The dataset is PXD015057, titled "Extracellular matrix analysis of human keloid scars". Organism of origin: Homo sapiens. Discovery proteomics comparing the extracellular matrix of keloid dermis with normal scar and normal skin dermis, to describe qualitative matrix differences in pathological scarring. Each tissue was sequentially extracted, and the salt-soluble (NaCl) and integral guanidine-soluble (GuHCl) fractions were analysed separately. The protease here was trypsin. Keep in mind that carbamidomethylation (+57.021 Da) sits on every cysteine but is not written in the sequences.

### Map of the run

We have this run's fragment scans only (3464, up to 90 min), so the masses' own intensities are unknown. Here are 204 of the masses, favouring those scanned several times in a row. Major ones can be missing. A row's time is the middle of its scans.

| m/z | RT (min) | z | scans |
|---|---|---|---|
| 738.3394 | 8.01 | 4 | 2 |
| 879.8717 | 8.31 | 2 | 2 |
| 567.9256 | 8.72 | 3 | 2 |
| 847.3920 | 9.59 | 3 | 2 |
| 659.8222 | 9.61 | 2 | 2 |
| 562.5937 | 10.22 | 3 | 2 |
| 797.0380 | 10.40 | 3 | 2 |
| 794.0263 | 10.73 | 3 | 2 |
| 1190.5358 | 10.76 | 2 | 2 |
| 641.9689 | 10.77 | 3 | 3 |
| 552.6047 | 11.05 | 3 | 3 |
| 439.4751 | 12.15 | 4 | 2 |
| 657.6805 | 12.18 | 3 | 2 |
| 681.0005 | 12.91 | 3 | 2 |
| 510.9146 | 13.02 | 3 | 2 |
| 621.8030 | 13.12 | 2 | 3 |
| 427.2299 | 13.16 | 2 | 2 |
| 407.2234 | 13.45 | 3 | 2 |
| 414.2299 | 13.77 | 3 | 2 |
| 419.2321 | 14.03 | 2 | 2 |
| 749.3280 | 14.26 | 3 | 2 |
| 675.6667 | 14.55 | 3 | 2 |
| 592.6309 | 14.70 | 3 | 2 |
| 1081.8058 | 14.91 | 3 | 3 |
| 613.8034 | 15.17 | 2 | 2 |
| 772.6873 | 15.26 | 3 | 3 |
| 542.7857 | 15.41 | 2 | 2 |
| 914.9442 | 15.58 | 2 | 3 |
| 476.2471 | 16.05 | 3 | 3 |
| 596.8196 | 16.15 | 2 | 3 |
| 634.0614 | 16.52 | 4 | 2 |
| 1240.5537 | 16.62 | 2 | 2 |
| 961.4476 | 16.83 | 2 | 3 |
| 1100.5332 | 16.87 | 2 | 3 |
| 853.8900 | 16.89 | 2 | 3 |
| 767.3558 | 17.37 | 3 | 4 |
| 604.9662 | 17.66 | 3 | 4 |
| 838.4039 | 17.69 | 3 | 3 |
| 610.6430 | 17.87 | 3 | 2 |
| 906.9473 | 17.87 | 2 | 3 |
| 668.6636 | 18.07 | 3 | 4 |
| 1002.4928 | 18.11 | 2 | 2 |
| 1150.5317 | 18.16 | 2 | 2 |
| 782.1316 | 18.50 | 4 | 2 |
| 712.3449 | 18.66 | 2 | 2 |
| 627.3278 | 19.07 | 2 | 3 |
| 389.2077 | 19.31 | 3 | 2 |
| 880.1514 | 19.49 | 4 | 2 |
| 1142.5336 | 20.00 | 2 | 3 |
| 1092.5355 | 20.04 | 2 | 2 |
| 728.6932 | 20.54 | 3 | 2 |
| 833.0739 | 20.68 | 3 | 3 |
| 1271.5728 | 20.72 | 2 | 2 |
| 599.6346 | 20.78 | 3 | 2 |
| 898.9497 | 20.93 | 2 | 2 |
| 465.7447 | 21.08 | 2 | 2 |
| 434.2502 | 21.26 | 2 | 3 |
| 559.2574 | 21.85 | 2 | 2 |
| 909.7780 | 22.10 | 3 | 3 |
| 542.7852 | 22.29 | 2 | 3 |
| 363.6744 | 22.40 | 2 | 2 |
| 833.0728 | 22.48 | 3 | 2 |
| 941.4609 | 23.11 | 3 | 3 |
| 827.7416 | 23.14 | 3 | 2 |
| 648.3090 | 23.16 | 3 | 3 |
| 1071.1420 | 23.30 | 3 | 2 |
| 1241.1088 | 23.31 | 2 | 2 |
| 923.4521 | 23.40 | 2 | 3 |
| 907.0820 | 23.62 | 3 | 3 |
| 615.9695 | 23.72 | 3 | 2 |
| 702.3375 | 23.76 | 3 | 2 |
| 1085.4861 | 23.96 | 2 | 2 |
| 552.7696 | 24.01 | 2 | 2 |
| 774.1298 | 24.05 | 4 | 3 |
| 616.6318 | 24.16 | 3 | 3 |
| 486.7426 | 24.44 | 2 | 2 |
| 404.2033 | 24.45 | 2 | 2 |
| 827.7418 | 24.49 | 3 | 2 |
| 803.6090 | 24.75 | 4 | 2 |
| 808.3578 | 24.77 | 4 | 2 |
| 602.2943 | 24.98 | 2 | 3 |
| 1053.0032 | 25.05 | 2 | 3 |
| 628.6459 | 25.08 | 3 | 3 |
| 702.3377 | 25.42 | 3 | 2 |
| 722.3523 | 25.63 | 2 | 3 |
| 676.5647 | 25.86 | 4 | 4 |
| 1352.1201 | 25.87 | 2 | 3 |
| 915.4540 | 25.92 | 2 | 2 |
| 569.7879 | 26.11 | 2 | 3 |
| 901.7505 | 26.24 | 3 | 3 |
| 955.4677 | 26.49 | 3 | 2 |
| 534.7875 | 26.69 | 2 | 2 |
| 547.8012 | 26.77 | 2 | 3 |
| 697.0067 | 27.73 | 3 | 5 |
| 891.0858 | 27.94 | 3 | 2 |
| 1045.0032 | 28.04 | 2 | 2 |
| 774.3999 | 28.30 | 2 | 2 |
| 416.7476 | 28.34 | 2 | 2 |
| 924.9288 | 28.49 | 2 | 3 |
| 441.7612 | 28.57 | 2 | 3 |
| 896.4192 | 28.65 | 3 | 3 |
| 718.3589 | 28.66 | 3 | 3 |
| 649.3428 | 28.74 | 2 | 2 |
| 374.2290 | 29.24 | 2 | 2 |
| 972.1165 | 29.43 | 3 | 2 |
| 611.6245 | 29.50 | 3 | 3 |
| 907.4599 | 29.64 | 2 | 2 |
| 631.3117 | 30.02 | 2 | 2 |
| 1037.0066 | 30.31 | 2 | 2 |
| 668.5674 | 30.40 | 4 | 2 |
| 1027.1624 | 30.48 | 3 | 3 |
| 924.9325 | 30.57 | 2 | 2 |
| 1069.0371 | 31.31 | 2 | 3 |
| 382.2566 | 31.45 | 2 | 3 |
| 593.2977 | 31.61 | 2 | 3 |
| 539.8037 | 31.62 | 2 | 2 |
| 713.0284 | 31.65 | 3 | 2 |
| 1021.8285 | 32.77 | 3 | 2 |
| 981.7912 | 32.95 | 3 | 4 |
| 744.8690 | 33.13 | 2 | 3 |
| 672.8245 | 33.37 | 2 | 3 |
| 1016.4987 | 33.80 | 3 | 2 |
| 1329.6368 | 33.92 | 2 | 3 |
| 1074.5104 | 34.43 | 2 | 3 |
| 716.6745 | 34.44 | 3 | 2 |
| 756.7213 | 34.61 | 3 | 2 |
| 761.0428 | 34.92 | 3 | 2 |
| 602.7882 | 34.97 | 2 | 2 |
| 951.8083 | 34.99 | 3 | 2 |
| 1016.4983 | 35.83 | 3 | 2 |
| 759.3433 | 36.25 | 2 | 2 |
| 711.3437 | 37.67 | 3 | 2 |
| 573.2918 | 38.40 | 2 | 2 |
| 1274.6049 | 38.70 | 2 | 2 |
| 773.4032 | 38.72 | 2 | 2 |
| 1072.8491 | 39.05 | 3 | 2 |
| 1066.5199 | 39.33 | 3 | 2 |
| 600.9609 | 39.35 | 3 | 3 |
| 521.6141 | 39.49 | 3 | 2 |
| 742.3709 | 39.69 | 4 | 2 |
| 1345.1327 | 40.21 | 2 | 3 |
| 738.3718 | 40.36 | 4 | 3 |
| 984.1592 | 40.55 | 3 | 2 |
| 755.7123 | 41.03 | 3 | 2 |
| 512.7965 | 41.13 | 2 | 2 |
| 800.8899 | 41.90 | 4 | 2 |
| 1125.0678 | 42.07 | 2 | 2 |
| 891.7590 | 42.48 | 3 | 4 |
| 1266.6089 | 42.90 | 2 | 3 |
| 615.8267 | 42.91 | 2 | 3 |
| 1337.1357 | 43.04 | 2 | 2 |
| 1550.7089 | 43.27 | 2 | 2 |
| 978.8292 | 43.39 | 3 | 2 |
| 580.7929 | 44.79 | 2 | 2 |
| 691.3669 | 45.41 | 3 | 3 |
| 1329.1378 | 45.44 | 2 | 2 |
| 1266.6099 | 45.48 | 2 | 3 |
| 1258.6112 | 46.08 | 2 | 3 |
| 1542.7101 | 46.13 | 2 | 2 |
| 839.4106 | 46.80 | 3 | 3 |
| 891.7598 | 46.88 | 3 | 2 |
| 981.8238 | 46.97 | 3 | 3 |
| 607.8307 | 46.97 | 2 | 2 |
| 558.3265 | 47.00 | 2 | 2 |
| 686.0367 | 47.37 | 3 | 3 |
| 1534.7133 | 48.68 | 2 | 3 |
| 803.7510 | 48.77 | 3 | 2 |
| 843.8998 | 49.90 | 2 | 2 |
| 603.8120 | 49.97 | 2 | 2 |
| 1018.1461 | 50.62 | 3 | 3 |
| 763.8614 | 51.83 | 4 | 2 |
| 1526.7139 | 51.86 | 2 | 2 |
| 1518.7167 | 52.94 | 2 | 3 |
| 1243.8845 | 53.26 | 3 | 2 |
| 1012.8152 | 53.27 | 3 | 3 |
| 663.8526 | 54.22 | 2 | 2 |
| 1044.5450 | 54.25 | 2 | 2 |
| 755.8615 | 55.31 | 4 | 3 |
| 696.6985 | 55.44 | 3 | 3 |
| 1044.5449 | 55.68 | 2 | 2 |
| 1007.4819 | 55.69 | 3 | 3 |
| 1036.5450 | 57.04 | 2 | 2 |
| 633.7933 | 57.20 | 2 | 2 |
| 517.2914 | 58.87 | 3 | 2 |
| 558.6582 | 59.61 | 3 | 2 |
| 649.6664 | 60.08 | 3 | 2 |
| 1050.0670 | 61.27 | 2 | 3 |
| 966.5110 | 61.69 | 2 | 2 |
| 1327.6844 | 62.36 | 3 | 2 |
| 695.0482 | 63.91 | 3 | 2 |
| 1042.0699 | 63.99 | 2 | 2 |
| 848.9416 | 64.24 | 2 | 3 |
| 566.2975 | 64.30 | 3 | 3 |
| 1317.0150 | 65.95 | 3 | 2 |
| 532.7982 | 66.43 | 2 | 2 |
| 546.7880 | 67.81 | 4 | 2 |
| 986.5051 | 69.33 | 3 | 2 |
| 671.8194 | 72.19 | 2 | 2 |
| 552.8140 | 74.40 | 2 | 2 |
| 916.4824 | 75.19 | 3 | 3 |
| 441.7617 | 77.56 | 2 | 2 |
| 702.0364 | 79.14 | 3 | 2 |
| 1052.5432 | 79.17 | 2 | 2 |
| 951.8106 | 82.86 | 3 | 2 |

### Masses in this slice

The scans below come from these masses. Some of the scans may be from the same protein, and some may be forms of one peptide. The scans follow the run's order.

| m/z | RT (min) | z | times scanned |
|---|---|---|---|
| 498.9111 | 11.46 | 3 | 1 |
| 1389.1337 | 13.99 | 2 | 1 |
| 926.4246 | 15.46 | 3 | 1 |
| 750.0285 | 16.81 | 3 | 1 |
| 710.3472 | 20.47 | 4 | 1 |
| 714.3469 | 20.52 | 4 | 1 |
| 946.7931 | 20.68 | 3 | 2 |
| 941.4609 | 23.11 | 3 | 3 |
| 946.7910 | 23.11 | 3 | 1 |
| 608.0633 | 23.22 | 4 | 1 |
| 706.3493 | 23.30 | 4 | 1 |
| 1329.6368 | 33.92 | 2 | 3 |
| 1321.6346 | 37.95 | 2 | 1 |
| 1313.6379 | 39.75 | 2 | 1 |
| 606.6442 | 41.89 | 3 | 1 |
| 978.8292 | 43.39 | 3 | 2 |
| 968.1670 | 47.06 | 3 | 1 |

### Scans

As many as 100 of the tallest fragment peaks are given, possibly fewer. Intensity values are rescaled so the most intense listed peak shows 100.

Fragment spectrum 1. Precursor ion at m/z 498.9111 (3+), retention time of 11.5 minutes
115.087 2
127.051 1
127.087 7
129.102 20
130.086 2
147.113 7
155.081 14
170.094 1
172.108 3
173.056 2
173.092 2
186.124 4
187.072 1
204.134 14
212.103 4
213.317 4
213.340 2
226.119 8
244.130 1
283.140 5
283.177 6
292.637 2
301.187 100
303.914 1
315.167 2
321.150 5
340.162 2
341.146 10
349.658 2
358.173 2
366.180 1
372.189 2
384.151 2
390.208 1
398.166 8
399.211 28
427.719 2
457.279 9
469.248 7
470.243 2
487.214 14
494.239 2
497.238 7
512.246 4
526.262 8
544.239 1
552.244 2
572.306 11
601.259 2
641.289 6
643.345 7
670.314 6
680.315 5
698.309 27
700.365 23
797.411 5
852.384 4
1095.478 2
Peptide call: GDKGEPGGPGADGVPGK
Assignment confidence: firm
From: Collagen alpha-1(III) chain (COL3A1, P02461)
Annotated peaks:
127.087 int PG-CO
129.102 y1-H2O
130.086 y1-NH3
147.113 y1
155.081 int PG
173.056 b2
186.124 y2-H2O
187.072 int GE
204.134 y2
212.103 int PGG
226.119 int PGA
244.130 int DK
283.140 b3-H2O
283.177 y3-H2O
292.637 b6^2+
301.187 y3
315.167 int KGE
321.150 b7^2+
340.162 b4-H2O
341.146 b4-NH3
349.658 b8^2+
358.173 b4
366.180 int PGGPG
390.208 y9-H2O^2+
398.166 int PGADG
399.211 y9^2+
427.719 y10^2+
457.279 y5
487.214 b5
497.238 int PGADGV
572.306 y6
641.289 b7
643.345 y7
670.314 a8
698.309 b8
700.365 y8
797.411 y9
852.384 b10
1095.478 b13

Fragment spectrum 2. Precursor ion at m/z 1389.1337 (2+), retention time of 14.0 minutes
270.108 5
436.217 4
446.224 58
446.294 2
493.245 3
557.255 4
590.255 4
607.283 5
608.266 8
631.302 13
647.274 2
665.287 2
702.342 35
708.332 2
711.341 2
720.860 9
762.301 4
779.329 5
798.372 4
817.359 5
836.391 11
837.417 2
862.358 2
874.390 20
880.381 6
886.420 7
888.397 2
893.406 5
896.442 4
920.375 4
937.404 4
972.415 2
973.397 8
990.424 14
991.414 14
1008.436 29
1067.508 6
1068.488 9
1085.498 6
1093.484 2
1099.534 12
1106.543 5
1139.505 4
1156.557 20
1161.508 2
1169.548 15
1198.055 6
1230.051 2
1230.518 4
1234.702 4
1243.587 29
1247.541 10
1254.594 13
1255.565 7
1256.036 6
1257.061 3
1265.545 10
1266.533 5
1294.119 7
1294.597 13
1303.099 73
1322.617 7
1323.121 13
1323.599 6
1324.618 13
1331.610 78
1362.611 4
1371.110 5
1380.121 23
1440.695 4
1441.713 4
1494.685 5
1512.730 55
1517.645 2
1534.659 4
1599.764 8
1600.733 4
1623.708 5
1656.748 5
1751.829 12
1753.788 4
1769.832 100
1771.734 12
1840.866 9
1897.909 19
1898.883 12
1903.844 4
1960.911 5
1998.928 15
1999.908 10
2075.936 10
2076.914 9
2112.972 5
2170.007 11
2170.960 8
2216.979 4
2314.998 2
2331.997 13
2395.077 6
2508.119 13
Peptide call: DGPP[Oxidation]GPAGNTGAP[Oxidation]GSP[Oxidation]GVSGPKGDAGQP[Oxidation]GEK
Assignment confidence: fair
From: Collagen alpha-1(III) chain (COL3A1, P02461), if the peptide is right
Annotated peaks:
270.108 b3
436.217 int PP[Oxidation]GPA
446.224 y4
557.255 y5-NH3
590.255 b7-H2O
608.266 b7
631.302 y6
647.274 b8-H2O
665.287 b8
702.342 y7
762.301 b9-NH3
779.329 b9
817.359 y8
862.358 b10-H2O
874.390 y9
880.381 b10
920.375 b11-NH3
937.404 b11
990.424 b12-H2O
991.414 b12-NH3
1008.436 b12
1085.498 y24^2+
1093.484 b26-H2O^2+
1099.534 y11
1156.557 y12
1169.548 y26^2+
1198.055 y27^2+
1243.587 y13
1247.541 b15-H2O
1254.594 y28^2+
1265.545 b15
1294.119 y29-H2O^2+
1294.597 y29-NH3^2+
1303.099 y29^2+
1322.617 y30-H2O^2+
1323.121 y30-NH3^2+
1331.610 y30^2+
1380.121 prec-H2O^2+
1512.730 y16
1517.645 b18-NH3
1534.659 b18
1599.764 y17
1751.829 y19-H2O
1769.832 y19
1840.866 y20
1897.909 y21
1903.844 b22
1960.911 b23
1998.928 y22
2075.936 b24
2112.972 y23
2170.007 y24
2314.998 b27-NH3
2395.077 y27
2508.119 y28

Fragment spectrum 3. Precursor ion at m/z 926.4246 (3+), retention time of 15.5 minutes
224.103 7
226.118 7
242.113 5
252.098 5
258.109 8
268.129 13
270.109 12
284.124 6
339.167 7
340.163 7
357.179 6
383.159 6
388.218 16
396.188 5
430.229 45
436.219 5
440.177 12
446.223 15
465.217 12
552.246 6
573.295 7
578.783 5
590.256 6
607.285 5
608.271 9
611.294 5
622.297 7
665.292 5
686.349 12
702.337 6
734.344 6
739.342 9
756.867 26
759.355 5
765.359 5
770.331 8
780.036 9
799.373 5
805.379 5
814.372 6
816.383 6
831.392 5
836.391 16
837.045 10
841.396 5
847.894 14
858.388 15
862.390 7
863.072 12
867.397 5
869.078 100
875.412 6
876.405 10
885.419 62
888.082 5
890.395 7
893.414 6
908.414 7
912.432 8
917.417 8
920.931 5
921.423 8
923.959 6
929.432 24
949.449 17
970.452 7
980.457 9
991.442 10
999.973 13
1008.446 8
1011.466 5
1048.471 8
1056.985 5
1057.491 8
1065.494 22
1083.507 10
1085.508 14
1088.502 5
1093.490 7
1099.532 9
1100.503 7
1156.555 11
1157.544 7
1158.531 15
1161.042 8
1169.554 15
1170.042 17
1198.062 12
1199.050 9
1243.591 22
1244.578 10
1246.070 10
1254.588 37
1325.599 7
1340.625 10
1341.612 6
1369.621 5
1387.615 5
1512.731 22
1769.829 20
Peptide call: DGPP[Oxidation]GPAGNTGAP[Oxidation]GSP[Oxidation]GVSGP[Oxidation]KGDAGQPGEK
Assignment confidence: fair
From: Collagen alpha-1(III) chain (COL3A1, P02461), if the peptide is right
Annotated peaks:
226.118 int QP
242.113 a3
252.098 b3-H2O
258.109 int P[Oxidation]GS
268.129 int GPP[Oxidation]
270.109 b3
284.124 int PGE
339.167 int P[Oxidation]GPA
340.163 int PAGN
357.179 int SP[Oxidation]GV
383.159 b4
396.188 int P[Oxidation]GPAG
430.229 y4
436.219 int PP[Oxidation]GPA
440.177 b5
578.783 y12^2+
590.256 b7-H2O
608.271 b7
622.297 y13^2+
665.292 b8
686.349 y7
756.867 y16^2+
858.388 y9
869.078 y29^3+
876.405 y19-H2O^2+
885.419 y19^2+
888.082 y30^3+
912.432 y20-NH3^2+
920.931 y20^2+
949.449 y21^2+
980.457 b23-NH3^2+
991.442 y22-NH3^2+
999.973 y22^2+
1008.446 b12
1048.471 y23-NH3^2+
1056.985 y23^2+
1057.491 y23^2+ M+1
1085.508 y24^2+
1099.532 y11
1156.555 y12
1161.042 y26-NH3^2+
1169.554 y26^2+
1198.062 y27^2+
1243.591 y13
1246.070 y28-NH3^2+
1254.588 y28^2+
1512.731 y16
1769.829 y19

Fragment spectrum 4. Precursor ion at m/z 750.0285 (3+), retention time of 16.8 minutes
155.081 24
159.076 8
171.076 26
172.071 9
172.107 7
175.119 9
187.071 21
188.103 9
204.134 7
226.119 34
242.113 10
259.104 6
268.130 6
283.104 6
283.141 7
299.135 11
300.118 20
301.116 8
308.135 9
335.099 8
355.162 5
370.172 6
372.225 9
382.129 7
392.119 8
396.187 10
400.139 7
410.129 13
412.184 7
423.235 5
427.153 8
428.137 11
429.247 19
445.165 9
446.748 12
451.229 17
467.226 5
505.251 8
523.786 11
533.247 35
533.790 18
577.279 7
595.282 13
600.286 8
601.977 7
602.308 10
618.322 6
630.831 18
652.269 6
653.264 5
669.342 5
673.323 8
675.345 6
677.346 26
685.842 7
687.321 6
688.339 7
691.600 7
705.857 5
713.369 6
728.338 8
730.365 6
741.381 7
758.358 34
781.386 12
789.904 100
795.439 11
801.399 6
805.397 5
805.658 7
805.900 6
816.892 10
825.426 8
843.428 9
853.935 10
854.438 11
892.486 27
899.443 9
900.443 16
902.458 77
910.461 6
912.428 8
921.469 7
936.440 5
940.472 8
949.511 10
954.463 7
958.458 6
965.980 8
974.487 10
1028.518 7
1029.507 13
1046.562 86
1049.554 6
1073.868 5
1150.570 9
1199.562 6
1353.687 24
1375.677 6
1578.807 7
Peptide call: GENGSPGAPGAP[Oxidation]GHPGPP[Oxidation]GPVGPAGK
Assignment confidence: fair
From: Collagen alpha-1(III) chain (COL3A1, P02461), if the peptide is right
Annotated peaks:
155.081 int PG
159.076 a2
171.076 int P[Oxidation]G
172.071 int NG
187.071 b2
204.134 y2
226.119 int PGA
242.113 int GSP
259.104 int NGS
268.130 int GPP[Oxidation]
283.104 b3-H2O
283.141 int GAPG
299.135 int GSPG
301.116 b3
308.135 int P[Oxidation]GH
372.225 y4
396.187 int PGAP[Oxidation]G
427.153 b5-H2O
428.137 b5-NH3
429.247 y5
445.165 b5
446.748 y10^2+
451.229 int PGAPGA
523.786 y12^2+
533.247 int PGAP[Oxidation]GH
652.269 b8-H2O
677.346 y15^2+
741.381 y17^2+
781.386 y18-NH3^2+
789.904 y18^2+
795.439 y9
825.426 y19^2+
853.935 y20^2+
854.438 y20^2+ M+1
892.486 y10
902.458 y21^2+
949.511 y11
965.980 y23-NH3^2+
974.487 y23^2+
1046.562 y12
1353.687 y15
1578.807 y18

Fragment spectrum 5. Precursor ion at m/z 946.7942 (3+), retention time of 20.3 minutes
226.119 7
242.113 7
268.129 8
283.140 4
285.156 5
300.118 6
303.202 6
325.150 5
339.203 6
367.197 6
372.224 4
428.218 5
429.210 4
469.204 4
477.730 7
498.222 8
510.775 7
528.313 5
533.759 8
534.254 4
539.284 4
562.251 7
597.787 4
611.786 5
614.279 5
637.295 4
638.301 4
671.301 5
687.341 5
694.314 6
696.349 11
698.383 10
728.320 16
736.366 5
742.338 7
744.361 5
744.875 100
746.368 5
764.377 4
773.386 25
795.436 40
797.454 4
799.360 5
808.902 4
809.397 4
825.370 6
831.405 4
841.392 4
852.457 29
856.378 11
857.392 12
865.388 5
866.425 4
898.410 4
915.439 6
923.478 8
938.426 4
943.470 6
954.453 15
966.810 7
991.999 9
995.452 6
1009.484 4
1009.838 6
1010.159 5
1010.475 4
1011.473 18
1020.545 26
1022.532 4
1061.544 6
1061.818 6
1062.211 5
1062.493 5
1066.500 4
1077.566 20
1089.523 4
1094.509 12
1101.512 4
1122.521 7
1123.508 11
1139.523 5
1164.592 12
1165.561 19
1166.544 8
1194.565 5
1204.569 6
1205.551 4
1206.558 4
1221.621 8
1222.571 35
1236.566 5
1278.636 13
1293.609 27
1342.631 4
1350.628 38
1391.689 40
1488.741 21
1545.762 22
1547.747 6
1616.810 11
Peptide call: GAP[Oxidation]GEKGEGGPP[Oxidation]GVAGPP[Oxidation]GGSGPAGPP[Oxidation]GPQGVK
Assignment confidence: tentative
From: Collagen alpha-1(III) chain (COL3A1, P02461), if the peptide is right
Annotated peaks:
226.119 int PQ
242.113 b3
268.129 int GPP[Oxidation]
283.140 int GPQ
285.156 int QGV
300.118 int P[Oxidation]GE
303.202 y3
325.150 int GGPP[Oxidation]
367.197 int PP[Oxidation]GV
469.204 int PP[Oxidation]GGSG
510.775 y11^2+
528.313 y5
539.284 y12^2+
562.251 b13^2+
611.786 b14^2+
614.279 int P[Oxidation]GEKGE
638.301 b15-H2O^2+
687.341 y16-H2O^2+
696.349 y16^2+
698.383 y7
736.366 y17-NH3^2+
742.338 b8
744.875 y17^2+
764.377 y18-H2O^2+
773.386 y18^2+
795.436 y8
799.360 b9
808.902 y19^2+
809.397 y19^2+ M+1
852.457 y9
856.378 b10
866.425 y30^3+
943.470 y22^2+
991.999 y23^2+
1020.545 y11
1062.493 b26-NH3^2+
1077.566 y12
1123.508 b13
1164.592 y13
1204.569 b29^2+
1205.551 b14-NH3
1206.558 b14-NH3 M+1
1221.621 y14
1222.571 b14
1278.636 y15
1293.609 b15
1350.628 b16
1391.689 y16
1488.741 y17
1545.762 y18
1616.810 y19

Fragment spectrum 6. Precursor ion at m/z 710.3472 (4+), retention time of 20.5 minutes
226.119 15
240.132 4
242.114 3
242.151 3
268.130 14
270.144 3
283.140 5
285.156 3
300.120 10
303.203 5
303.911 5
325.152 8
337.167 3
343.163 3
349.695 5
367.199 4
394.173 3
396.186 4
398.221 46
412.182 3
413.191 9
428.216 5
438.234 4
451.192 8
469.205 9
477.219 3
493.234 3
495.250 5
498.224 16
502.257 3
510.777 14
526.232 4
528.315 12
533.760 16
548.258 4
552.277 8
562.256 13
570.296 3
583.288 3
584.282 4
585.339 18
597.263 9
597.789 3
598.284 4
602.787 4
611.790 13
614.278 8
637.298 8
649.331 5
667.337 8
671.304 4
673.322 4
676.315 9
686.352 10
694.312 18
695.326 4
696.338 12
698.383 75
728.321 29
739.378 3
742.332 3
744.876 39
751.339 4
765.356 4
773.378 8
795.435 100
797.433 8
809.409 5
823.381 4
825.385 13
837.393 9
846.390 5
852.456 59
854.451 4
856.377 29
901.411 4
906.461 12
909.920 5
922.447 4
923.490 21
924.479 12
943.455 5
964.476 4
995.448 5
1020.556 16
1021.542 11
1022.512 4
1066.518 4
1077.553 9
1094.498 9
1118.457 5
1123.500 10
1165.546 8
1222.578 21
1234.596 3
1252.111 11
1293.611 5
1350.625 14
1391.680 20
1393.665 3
Peptide call: unidentified

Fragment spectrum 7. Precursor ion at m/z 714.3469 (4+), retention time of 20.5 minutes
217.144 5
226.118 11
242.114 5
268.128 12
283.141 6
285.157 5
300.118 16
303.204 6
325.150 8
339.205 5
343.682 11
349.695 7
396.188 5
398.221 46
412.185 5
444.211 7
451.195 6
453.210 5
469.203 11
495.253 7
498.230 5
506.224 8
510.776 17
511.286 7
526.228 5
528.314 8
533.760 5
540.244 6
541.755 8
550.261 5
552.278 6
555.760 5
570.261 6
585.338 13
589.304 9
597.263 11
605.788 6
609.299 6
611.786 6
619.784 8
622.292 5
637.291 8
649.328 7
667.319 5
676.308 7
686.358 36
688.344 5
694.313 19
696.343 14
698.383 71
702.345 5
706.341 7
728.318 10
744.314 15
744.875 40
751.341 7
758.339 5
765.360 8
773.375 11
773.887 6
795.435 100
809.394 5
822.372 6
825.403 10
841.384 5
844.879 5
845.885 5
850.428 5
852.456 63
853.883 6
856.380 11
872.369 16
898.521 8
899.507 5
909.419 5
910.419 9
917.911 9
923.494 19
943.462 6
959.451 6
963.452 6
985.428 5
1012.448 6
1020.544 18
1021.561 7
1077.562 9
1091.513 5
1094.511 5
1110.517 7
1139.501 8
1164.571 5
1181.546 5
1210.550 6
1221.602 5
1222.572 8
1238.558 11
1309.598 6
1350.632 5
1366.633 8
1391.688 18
Peptide call: GAP[Oxidation]GEKGEGGP[Oxidation]P[Oxidation]GVAGPP[Oxidation]GGSGPAGPP[Oxidation]GPQGVK
Assignment confidence: tentative
From: Collagen alpha-1(III) chain (COL3A1, P02461), if the peptide is right
Annotated peaks:
226.118 int PQ
242.114 b3
268.128 int GPP[Oxidation]
283.141 int GPQ
285.157 int QGV
300.118 int P[Oxidation]GE
303.204 y3
325.150 int GPP[Oxidation]G
349.695 y7^2+
396.188 int P[Oxidation]GPQ
398.221 y8^2+
412.185 int PP[Oxidation]GGS
444.211 int EKGE
453.210 int P[Oxidation]GPQG
469.203 int PP[Oxidation]GGSG
495.253 int P[Oxidation]GVAGP
510.776 y11^2+
511.286 y5-NH3
528.314 y5
550.261 int PP[Oxidation]GPQG
552.278 int P[Oxidation]GPQGV
585.338 y6
619.784 b14^2+
696.343 y16^2+
698.383 y7
744.875 y17^2+
773.375 y18^2+
795.435 y8
845.885 b20^2+
852.456 y9
856.380 b10
917.911 b22^2+
923.494 y10
943.462 y22^2+
1020.544 y11
1077.562 y12
1139.501 b13
1238.558 b14
1309.598 b15
1366.633 b16
1391.688 y16

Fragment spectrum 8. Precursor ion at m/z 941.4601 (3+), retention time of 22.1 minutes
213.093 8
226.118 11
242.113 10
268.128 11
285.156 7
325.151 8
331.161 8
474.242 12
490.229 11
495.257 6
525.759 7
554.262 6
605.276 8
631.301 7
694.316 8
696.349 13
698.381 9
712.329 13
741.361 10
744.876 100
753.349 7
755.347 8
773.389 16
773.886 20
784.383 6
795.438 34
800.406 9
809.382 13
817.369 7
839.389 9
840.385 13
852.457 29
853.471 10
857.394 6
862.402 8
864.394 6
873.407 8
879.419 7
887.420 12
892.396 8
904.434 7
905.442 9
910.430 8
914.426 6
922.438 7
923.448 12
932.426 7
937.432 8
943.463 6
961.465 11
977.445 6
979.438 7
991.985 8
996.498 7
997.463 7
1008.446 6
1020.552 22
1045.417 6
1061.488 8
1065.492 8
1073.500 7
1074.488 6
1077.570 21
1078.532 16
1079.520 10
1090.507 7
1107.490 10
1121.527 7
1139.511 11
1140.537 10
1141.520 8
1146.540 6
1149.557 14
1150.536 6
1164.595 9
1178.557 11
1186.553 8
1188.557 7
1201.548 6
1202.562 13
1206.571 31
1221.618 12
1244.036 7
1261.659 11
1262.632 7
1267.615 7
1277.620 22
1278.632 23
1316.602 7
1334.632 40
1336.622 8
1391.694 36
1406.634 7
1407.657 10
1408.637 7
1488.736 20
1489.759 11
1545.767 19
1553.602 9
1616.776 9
Peptide call: GAPGEKGEGGPP[Oxidation]GVAGPP[Oxidation]GGSGPAGPP[Oxidation]GPQGVK
Assignment confidence: fair
From: Collagen alpha-1(III) chain (COL3A1, P02461), if the peptide is right
Annotated peaks:
226.118 b3
242.113 int SGP
268.128 int GPP[Oxidation]
285.156 int QGV
325.151 int GGPP[Oxidation]
495.257 int PP[Oxidation]GVAG
554.262 b13^2+
631.301 y15-NH3^2+
696.349 y16^2+
698.381 y7
744.876 y17^2+
773.389 y18^2+
773.886 y18^2+ M+1
795.438 y8
800.406 y19-NH3^2+
840.385 b10
852.457 y9
864.394 b21-H2O^2+
873.407 b21^2+
937.432 b11
943.463 y22^2+
977.445 b24-NH3^2+
991.985 y23^2+
1020.552 y11
1077.570 y12
1107.490 b13
1139.511 b28-NH3^2+
1164.595 y13
1188.557 b14-H2O
1206.571 b14
1221.618 y14
1277.620 b15
1278.632 y15
1316.602 b16-H2O
1334.632 b16
1391.694 y16
1488.736 y17
1545.767 y18
1616.776 y19

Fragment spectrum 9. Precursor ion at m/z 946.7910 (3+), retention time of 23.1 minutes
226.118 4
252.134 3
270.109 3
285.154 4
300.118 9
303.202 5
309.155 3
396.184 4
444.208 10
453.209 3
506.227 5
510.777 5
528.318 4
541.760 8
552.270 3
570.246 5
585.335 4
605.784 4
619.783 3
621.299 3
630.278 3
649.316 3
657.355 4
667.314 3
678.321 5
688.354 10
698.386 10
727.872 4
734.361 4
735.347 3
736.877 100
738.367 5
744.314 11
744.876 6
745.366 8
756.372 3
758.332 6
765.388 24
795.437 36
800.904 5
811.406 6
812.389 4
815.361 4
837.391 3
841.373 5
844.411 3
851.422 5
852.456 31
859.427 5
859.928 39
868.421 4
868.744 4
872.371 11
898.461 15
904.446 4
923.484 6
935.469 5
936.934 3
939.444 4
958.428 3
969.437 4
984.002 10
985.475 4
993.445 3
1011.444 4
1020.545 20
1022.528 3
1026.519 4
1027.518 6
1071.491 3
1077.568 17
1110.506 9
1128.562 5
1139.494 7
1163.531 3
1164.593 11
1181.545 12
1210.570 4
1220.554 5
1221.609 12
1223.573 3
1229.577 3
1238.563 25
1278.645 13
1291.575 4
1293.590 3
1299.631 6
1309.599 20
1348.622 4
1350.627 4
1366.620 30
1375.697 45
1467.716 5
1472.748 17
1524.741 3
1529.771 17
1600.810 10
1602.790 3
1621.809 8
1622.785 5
Peptide call: GAP[Oxidation]GEKGEGGP[Oxidation]P[Oxidation]GVAGPPGGSGPAGPP[Oxidation]GPQGVK
Assignment confidence: tentative
From: Collagen alpha-1(III) chain (COL3A1, P02461), if the peptide is right
Annotated peaks:
226.118 int PQ
252.134 int GPP
285.154 int QGV
300.118 int P[Oxidation]GE
303.202 y3
309.155 int GPPG
396.184 int P[Oxidation]GPQ
444.208 int EKGE
453.209 int P[Oxidation]GPQG
510.777 y11^2+
528.318 y5
570.246 b13^2+
585.335 y6
619.783 b14^2+
688.354 y16^2+
698.386 y7
727.872 y17-H2O^2+
736.877 y17^2+
765.388 y18^2+
795.437 y8
800.904 y19^2+
852.456 y9
923.484 y10
935.469 y22^2+
969.437 b11
1020.545 y11
1077.568 y12
1139.494 b13
1164.593 y13
1210.570 a14
1220.554 b14-H2O
1221.609 y14
1238.563 b14
1278.645 y15
1291.575 b15-H2O
1309.599 b15
1348.622 b16-H2O
1366.620 b16
1375.697 y16
1472.748 y17
1529.771 y18
1600.810 y19

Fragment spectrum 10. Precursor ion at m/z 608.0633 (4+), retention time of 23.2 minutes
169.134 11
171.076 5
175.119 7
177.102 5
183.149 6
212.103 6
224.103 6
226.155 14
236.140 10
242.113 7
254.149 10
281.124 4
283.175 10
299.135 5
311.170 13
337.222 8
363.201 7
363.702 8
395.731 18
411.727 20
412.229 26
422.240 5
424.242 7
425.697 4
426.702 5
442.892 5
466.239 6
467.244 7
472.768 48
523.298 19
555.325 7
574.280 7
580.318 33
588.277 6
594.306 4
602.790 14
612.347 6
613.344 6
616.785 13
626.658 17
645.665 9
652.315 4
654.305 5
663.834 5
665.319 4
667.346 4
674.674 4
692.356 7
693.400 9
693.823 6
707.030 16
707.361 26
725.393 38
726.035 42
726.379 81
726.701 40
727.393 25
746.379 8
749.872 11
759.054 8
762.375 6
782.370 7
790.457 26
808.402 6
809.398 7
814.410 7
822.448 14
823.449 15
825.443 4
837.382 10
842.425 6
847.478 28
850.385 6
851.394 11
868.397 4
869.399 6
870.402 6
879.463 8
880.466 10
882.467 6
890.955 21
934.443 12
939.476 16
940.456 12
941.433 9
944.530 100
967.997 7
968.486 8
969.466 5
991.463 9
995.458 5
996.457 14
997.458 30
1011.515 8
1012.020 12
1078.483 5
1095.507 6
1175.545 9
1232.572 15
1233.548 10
Peptide call: GPVGPSGPPGKDGTSGHPGPIGPPGPR
Assignment confidence: firm
From: Collagen alpha-1(III) chain (COL3A1, P02461)
Annotated peaks:
175.119 y1
224.103 int GPS-H2O
226.155 a3
236.140 b3-H2O
242.113 int GPS
254.149 b3
283.175 a4
299.135 int GPSG
311.170 b4
395.731 y8^2+
422.240 int PGPIG
424.242 y9^2+
472.768 y10^2+
523.298 y5
580.318 y6
594.306 y19^3+
626.658 y20^3+
645.665 y21^3+
674.674 y22^3+
692.356 y15^2+
693.400 y7
707.030 y23^3+
707.361 y23^3+ M+1
726.035 y24^3+
746.379 b9
749.872 y16^2+
759.054 y25^3+
790.457 y8
842.425 y18^2+
847.478 y9
890.955 y19^2+
939.476 y20^2+
944.530 y10
967.997 y21^2+
1011.515 y22^2+
1012.020 y22^2+ M+1

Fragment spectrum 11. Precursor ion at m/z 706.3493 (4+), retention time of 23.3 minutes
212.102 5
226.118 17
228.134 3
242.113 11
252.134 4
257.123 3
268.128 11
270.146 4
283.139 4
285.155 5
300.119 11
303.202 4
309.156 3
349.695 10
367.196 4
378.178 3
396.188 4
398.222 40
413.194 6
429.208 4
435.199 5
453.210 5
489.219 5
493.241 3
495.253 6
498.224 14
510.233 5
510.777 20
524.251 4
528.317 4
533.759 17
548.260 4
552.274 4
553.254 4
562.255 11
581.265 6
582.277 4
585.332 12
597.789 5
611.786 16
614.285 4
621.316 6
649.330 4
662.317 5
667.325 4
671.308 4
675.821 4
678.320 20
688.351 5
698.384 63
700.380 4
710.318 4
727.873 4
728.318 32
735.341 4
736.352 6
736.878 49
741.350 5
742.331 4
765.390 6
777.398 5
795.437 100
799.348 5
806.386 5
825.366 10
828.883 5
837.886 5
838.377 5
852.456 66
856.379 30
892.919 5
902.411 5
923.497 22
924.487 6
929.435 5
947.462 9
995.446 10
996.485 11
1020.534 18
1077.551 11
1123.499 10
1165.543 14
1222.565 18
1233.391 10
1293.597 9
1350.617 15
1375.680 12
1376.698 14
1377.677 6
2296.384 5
Peptide call: GAP[Oxidation]GEKGEGGPP[Oxidation]GVAGPPGGSGPAGPP[Oxidation]GPQGVK
Assignment confidence: fair
From: Collagen alpha-1(III) chain (COL3A1, P02461), if the peptide is right
Annotated peaks:
212.102 int GGP
226.118 int PQ
228.134 int GVA
242.113 b3
252.134 int GPP
268.128 int GPP[Oxidation]
270.146 int P[Oxidation]GV
283.139 int GPQ
285.155 int QGV
300.119 int P[Oxidation]GE
303.202 y3
309.156 int GPPG
349.695 y7^2+
367.196 int PP[Oxidation]GV
396.188 int P[Oxidation]GPQ
398.222 y8^2+
453.210 int P[Oxidation]GPQG
493.241 int PP[Oxidation]GPQ
495.253 int PP[Oxidation]GVAG
510.777 y11^2+
528.317 y5
552.274 int P[Oxidation]GPQGV
553.254 b13-H2O^2+
562.255 b13^2+
585.332 y6
611.786 b14^2+
675.821 b16^2+
688.351 y16^2+
698.384 y7
727.873 y17-H2O^2+
736.878 y17^2+
742.331 b8
765.390 y18^2+
795.437 y8
799.348 b9
838.377 b10-H2O
852.456 y9
856.379 b10
892.919 b22-H2O^2+
923.497 y10
1020.534 y11
1077.551 y12
1123.499 b13
1222.565 b14
1293.597 b15
1350.617 b16
1375.680 y16

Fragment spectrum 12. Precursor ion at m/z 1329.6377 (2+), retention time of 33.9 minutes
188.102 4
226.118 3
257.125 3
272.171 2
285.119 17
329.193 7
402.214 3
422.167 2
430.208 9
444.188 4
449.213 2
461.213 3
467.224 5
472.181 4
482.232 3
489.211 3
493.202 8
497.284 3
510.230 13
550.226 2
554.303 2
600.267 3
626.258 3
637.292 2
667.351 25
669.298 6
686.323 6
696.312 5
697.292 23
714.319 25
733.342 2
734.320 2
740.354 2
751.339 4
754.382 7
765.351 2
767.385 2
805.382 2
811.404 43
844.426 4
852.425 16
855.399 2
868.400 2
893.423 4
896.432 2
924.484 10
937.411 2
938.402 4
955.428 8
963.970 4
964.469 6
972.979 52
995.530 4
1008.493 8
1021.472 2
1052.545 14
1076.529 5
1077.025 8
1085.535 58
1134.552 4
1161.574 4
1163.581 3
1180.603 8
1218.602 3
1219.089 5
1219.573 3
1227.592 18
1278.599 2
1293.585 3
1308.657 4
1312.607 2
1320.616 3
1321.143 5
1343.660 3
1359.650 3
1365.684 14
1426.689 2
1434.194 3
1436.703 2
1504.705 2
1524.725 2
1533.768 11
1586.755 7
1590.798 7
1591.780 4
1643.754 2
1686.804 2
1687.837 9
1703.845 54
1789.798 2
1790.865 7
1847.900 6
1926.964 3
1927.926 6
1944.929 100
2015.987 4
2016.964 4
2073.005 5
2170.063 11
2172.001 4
Peptide call: GFP[Oxidation]GNPGAPGSP[Oxidation]GPAGQQGAIGSP[Oxidation]GPAGPR
Assignment confidence: fair
From: Collagen alpha-1(III) chain (COL3A1, P02461), if the peptide is right
Annotated peaks:
226.118 int PGA
257.125 int QQ
272.171 y2
285.119 int P[Oxidation]GN
329.193 y3
461.213 a5
467.224 int PGAPGS
472.181 b5-NH3
482.232 int PAGQQ
489.211 b5
497.284 y5
510.230 int P[Oxidation]GNPGA
554.303 y6
626.258 b7-NH3
667.351 y7
686.323 a8
696.312 b8-H2O
697.292 b8-NH3
714.319 b8
754.382 y8
767.385 y17^2+
811.404 y9
852.425 y19^2+
868.400 b10
924.484 y10
937.411 b11-H2O
938.402 b11-NH3
955.428 b11
963.970 y22-H2O^2+
964.469 y22-NH3^2+
972.979 y22^2+
995.530 y11
1008.493 y23^2+
1052.545 y12
1076.529 y25-H2O^2+
1077.025 y25-NH3^2+
1085.535 y25^2+
1163.581 y13-NH3
1180.603 y13
1227.592 y28^2+
1293.585 b15
1308.657 y14
1365.684 y15
1533.768 y17
1590.798 y18
1686.804 y19-NH3
1703.845 y19
1790.865 y20
1927.926 y22-NH3
2015.987 y23
2073.005 y24
2170.063 y25

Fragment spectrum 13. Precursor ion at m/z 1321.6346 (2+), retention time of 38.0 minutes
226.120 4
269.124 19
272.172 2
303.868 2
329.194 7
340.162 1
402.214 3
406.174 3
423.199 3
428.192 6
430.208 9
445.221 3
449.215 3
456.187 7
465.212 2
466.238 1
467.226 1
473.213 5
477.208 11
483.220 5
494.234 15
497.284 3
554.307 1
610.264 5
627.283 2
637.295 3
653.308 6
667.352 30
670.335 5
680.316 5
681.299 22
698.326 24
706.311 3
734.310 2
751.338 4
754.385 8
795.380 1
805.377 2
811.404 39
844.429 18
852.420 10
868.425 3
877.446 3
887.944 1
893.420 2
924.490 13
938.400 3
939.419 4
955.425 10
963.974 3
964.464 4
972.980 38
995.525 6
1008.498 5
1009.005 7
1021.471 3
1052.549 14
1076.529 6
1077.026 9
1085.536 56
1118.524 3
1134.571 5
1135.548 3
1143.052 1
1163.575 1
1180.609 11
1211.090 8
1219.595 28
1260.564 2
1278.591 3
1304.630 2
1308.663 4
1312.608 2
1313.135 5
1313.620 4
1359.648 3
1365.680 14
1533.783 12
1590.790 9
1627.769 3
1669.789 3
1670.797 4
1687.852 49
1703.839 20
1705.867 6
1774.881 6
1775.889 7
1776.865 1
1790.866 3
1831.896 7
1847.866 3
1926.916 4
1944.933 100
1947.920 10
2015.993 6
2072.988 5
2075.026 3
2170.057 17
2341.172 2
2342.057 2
Peptide call: GFPGNPGAP[Oxidation]GSPGPAGQQGAIGSP[Oxidation]GPAGPR
Assignment confidence: fair
From: Collagen alpha-1(III) chain (COL3A1, P02461), if the peptide is right
Annotated peaks:
226.120 int PGA
269.124 int PGN
272.172 y2
329.194 y3
340.162 int NPGA
423.199 int PGNPG
445.221 a5
456.187 b5-NH3
473.213 b5
483.220 int PGAP[Oxidation]GS
494.234 int PGNPGA
497.284 y5
554.307 y6
610.264 b7-NH3
627.283 b7
667.352 y7
670.335 a8
680.316 b8-H2O
681.299 b8-NH3
698.326 b8
754.385 y8
811.404 y9
844.429 y19^2+
887.944 y20^2+
924.490 y10
938.400 b11-NH3
955.425 b11
963.974 y22-H2O^2+
964.464 y22-NH3^2+
972.980 y22^2+
995.525 y11
1008.498 y23^2+
1009.005 y23^2+ M+1
1052.549 y12
1076.529 y25-H2O^2+
1077.026 y25-NH3^2+
1085.536 y25^2+
1163.575 y13-NH3
1180.609 y13
1211.090 y28-NH3^2+
1219.595 y28^2+
1260.564 b15-NH3
1308.663 y14
1313.135 prec-NH3^2+
1365.680 y15
1533.783 y17
1590.790 y18
1687.852 y19
1774.881 y20
1775.889 y20 M+1
1944.933 y22
2015.993 y23
2170.057 y25

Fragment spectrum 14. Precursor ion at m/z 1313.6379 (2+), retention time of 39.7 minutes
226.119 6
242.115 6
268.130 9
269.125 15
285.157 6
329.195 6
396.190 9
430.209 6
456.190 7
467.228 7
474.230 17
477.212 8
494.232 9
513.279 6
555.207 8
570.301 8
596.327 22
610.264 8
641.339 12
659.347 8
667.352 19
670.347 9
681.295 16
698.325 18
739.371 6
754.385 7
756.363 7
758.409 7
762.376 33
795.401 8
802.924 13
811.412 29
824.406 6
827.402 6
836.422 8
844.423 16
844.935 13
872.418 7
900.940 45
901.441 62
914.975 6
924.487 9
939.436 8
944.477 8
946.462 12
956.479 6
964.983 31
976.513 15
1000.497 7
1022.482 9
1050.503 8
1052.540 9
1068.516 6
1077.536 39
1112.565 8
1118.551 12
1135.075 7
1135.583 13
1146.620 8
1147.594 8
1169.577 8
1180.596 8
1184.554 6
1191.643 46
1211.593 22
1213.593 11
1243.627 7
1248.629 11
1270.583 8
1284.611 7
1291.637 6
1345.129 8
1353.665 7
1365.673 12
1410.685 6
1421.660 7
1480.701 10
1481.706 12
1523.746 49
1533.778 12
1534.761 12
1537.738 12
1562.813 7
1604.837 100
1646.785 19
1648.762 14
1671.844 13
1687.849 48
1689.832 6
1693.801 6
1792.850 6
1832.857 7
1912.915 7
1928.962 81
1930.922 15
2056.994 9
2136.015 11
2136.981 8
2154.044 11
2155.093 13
Peptide call: GFPGNPGAPGSPGPAGQQGAIGSPGP[Oxidation]AGPR
Assignment confidence: tentative
Runners-up: GFPGNPGAPGSPGPAGQQGAIGSP[Oxidation]GPAGPR [speculative]; GFPGNPGAPGSPGPAGQQGAIGSPGPAGP[Oxidation]R [speculative]
From: Collagen alpha-1(III) chain (COL3A1, P02461), if the peptide is right
Annotated peaks, assuming the first:
226.119 int PGA
242.115 int PGS
268.130 int PGP[Oxidation]
269.125 int PGN
329.195 y3
396.190 int PGSPG
456.190 b5-NH3
467.228 int PGAPGS
494.232 int PGNPGA
513.279 y5
570.301 y6
610.264 b7-NH3
667.352 y7
681.295 b8-NH3
698.325 b8
754.385 y8
811.412 y9
844.423 y19^2+
924.487 y10
939.436 b11
956.479 y22-NH3^2+
964.983 y22^2+
1000.497 y23^2+
1052.540 y12
1068.516 y25-H2O^2+
1077.536 y25^2+
1180.596 y13
1211.593 y28^2+
1291.637 y14-NH3
1365.673 y15
1533.778 y17
1687.849 y19
1928.962 y22
2056.994 b24
2154.044 y25

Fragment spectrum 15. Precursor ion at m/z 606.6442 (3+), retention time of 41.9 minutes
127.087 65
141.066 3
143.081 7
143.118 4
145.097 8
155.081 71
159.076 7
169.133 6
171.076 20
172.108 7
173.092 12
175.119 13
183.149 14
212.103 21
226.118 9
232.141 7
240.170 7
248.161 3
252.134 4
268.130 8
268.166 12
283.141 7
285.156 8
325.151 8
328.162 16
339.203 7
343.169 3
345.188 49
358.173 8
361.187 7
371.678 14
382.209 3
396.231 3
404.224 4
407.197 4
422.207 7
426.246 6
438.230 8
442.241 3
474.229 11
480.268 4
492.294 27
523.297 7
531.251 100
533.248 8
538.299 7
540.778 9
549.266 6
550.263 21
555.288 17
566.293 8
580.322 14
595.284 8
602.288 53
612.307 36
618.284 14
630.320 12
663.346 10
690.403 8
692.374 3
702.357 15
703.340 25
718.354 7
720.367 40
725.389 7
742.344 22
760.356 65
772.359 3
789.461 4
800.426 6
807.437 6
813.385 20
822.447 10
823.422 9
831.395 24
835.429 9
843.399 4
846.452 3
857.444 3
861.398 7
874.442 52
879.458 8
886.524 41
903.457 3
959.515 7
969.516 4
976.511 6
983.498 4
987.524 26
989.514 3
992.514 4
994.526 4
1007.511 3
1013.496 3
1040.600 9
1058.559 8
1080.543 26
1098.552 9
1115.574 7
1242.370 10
Peptide call: GPP[Oxidation]GPQGLPGLAGTAGEP[Oxidation]GR
Assignment confidence: fair
Runners-up: GP[Oxidation]PGPQGLPGLAGTAGEP[Oxidation]GR [speculative]
From: Collagen alpha-1(III) chain (COL3A1, P02461), if the peptide is right
Annotated peaks, assuming the first:
127.087 a2
141.066 int GT-H2O
143.081 int P[Oxidation]G-CO
145.097 int TA-CO
155.081 b2
159.076 int GT
171.076 int P[Oxidation]G
173.092 int TA
175.119 y1
226.118 int PQ
232.141 y2
268.130 b3
268.166 int GLP
283.141 int GPQ
325.151 b4
328.162 y3-NH3
339.203 int PGLA
343.169 y7-H2O^2+
345.188 y3
371.678 y8-H2O^2+
407.197 y9-H2O^2+
422.207 b5
474.229 y4
531.251 y5
540.778 y12-H2O^2+
550.263 b6
555.288 y18^3+
566.293 int P[Oxidation]GPQGL
602.288 y6
692.374 a8
702.357 b8-H2O
703.340 y7
720.367 b8
742.344 y8-H2O
760.356 y8
813.385 y9-H2O
823.422 y18-H2O^2+
831.395 y9
874.442 b10
969.516 b11-H2O
983.498 y11-H2O
987.524 b11
1058.559 b12
1080.543 y12-H2O
1098.552 y12
1115.574 b13

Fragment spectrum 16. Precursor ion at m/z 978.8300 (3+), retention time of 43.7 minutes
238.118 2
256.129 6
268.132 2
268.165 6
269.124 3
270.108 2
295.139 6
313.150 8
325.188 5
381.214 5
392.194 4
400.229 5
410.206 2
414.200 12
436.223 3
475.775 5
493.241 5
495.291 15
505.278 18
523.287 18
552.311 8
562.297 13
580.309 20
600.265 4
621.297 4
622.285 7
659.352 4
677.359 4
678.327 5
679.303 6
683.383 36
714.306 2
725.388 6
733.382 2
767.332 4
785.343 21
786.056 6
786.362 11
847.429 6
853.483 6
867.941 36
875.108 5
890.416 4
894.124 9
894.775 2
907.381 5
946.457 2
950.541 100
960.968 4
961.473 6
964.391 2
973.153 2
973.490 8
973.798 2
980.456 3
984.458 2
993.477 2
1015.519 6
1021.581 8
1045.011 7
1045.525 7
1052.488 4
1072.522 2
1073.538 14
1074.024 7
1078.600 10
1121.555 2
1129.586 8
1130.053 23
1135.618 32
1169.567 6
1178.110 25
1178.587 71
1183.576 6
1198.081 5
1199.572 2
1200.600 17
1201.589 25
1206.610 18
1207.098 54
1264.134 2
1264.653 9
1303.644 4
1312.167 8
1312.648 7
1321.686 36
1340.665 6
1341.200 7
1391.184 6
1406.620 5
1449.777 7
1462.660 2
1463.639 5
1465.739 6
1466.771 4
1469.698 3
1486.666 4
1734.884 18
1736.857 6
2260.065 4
Peptide call: GPTGPIGPP[Oxidation]GPAGQP[Oxidation]GDKGEGGAPGLP[Oxidation]GIAGPR
Assignment confidence: fair
From: Collagen alpha-1(III) chain (COL3A1, P02461), if the peptide is right
Annotated peaks:
238.118 b3-H2O
256.129 b3
268.165 int GPI
295.139 b4-H2O
313.150 b4
325.188 int GPIG
381.214 int IGPP[Oxidation]
392.194 b5-H2O
400.229 y4
410.206 b5
414.200 int P[Oxidation]GDK
475.775 y10^2+
493.241 int PP[Oxidation]GPAG
495.291 a6
505.278 b6-H2O
523.287 b6
552.311 a7
562.297 b7-H2O
580.309 b7
600.265 int P[Oxidation]GDKGE
659.352 b8-H2O
677.359 b8
683.383 y7
725.388 y16^2+
847.429 b10
853.483 y9
867.941 y19^2+
950.541 y10
973.153 prec-NH3^3+
973.490 prec-NH3^3+ M+1
984.458 b23-NH3^2+
1015.519 b12
1021.581 y11
1078.600 y12
1135.618 y13
1169.567 y26-NH3^2+
1183.576 b14-NH3
1198.081 y27-NH3^2+
1200.600 b14
1264.653 y14
1303.644 b30^2+
1321.686 y15
1449.777 y16
1734.884 y19

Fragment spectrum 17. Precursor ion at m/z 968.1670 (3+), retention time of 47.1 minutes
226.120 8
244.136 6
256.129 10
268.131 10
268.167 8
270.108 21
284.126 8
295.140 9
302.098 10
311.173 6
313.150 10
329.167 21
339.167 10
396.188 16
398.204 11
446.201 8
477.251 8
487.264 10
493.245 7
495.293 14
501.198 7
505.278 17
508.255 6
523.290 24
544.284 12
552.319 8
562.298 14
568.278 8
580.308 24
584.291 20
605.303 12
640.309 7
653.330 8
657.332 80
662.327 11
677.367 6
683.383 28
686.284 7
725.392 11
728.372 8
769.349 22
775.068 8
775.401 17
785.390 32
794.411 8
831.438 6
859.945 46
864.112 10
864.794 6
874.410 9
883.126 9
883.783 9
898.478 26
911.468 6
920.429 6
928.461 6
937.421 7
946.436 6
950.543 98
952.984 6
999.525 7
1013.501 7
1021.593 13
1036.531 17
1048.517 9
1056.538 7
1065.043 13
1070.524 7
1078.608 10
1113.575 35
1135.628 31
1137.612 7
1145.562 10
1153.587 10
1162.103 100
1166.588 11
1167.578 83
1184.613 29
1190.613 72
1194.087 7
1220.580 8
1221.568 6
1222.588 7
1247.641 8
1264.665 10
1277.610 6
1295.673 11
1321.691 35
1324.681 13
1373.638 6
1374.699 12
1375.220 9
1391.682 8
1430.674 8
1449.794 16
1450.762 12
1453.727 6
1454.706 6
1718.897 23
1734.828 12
Peptide call: GPTGPIGPPGPAGQPGDKGEGGAPGLP[Oxidation]GIAGPR
Assignment confidence: fair
From: Collagen alpha-1(III) chain (COL3A1, P02461), if the peptide is right
Annotated peaks:
226.120 int QP
256.129 b3
268.167 int GPI
270.108 int PGD
295.140 b4-H2O
313.150 b4
398.204 int PGDK
495.293 a6
505.278 b6-H2O
508.255 int PGPAGQ
523.290 b6
552.319 a7
562.298 b7-H2O
580.308 b7
677.367 b8
683.383 y7
725.392 y16^2+
831.438 b10
859.945 y19^2+
883.126 y30^3+
950.543 y10
999.525 b12
1021.593 y11
1036.531 y23^2+
1056.538 b13
1065.043 y24^2+
1078.608 y12
1113.575 y25^2+
1135.628 y13
1153.587 y26-NH3^2+
1162.103 y26^2+
1166.588 b14-H2O
1167.578 b14-NH3
1184.613 b14
1190.613 y27^2+
1247.641 y14-NH3
1264.665 y14
1295.673 y29^2+
1321.691 y15
1374.699 y31^2+
1449.794 y16
1453.727 b17
1718.897 y19

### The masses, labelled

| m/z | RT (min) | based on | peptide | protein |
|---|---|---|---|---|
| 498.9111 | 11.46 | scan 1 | GDKGEPGGPGADGVPGK | COL3A1 |
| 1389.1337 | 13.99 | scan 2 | DGPP[Oxidation]GPAGNTGAP[Oxidation]GSP[Oxidation]GVSGPKGDAGQP[Oxidation]GEK (uncertain) | COL3A1, if the peptide is right |
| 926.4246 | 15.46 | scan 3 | DGPP[Oxidation]GPAGNTGAP[Oxidation]GSP[Oxidation]GVSGP[Oxidation]KGDAGQPGEK (uncertain) | COL3A1, if the peptide is right |
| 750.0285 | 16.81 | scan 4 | GENGSPGAPGAP[Oxidation]GHPGPP[Oxidation]GPVGPAGK (uncertain) | COL3A1, if the peptide is right |
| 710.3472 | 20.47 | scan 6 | not assigned | - |
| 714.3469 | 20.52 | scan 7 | GAP[Oxidation]GEKGEGGP[Oxidation]P[Oxidation]GVAGPP[Oxidation]GGSGPAGPP[Oxidation]GPQGVK (only a guess) | COL3A1, if the peptide is right |
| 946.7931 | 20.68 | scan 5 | GAP[Oxidation]GEKGEGGPP[Oxidation]GVAGPP[Oxidation]GGSGPAGPP[Oxidation]GPQGVK (uncertain) | COL3A1, if the peptide is right |
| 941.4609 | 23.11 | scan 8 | GAPGEKGEGGPP[Oxidation]GVAGPP[Oxidation]GGSGPAGPP[Oxidation]GPQGVK (uncertain) | COL3A1, if the peptide is right |
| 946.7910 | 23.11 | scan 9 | GAP[Oxidation]GEKGEGGP[Oxidation]P[Oxidation]GVAGPPGGSGPAGPP[Oxidation]GPQGVK (only a guess) | COL3A1, if the peptide is right |
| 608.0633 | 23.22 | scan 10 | GPVGPSGPPGKDGTSGHPGPIGPPGPR | COL3A1 |
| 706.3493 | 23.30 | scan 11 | GAP[Oxidation]GEKGEGGPP[Oxidation]GVAGPPGGSGPAGPP[Oxidation]GPQGVK (uncertain) | COL3A1, if the peptide is right |
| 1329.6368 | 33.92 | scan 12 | GFP[Oxidation]GNPGAPGSP[Oxidation]GPAGQQGAIGSP[Oxidation]GPAGPR (uncertain) | COL3A1, if the peptide is right |
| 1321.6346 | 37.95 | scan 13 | GFPGNPGAP[Oxidation]GSPGPAGQQGAIGSP[Oxidation]GPAGPR (uncertain) | COL3A1, if the peptide is right |
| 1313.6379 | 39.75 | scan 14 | GFPGNPGAPGSPGPAGQQGAIGSPGP[Oxidation]AGPR (uncertain) | COL3A1, if the peptide is right |
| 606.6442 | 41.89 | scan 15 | GPP[Oxidation]GPQGLPGLAGTAGEP[Oxidation]GR (uncertain) | COL3A1, if the peptide is right |
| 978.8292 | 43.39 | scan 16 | GPTGPIGPP[Oxidation]GPAGQP[Oxidation]GDKGEGGAPGLP[Oxidation]GIAGPR (uncertain) | COL3A1, if the peptide is right |
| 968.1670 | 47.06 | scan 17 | GPTGPIGPPGPAGQPGDKGEGGAPGLP[Oxidation]GIAGPR (uncertain) | COL3A1, if the peptide is right |

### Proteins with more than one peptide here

- Scans 1 and 10: 2 peptides of Collagen alpha-1(III) chain (COL3A1, P02461). These scans cover residues 741-757 and 1140-1166 of its 1466 residues. Scans 2, 3, 4, 5, 7, 8, 9, 11, 12, 13, 14, 15, 16 and 17 may belong here too.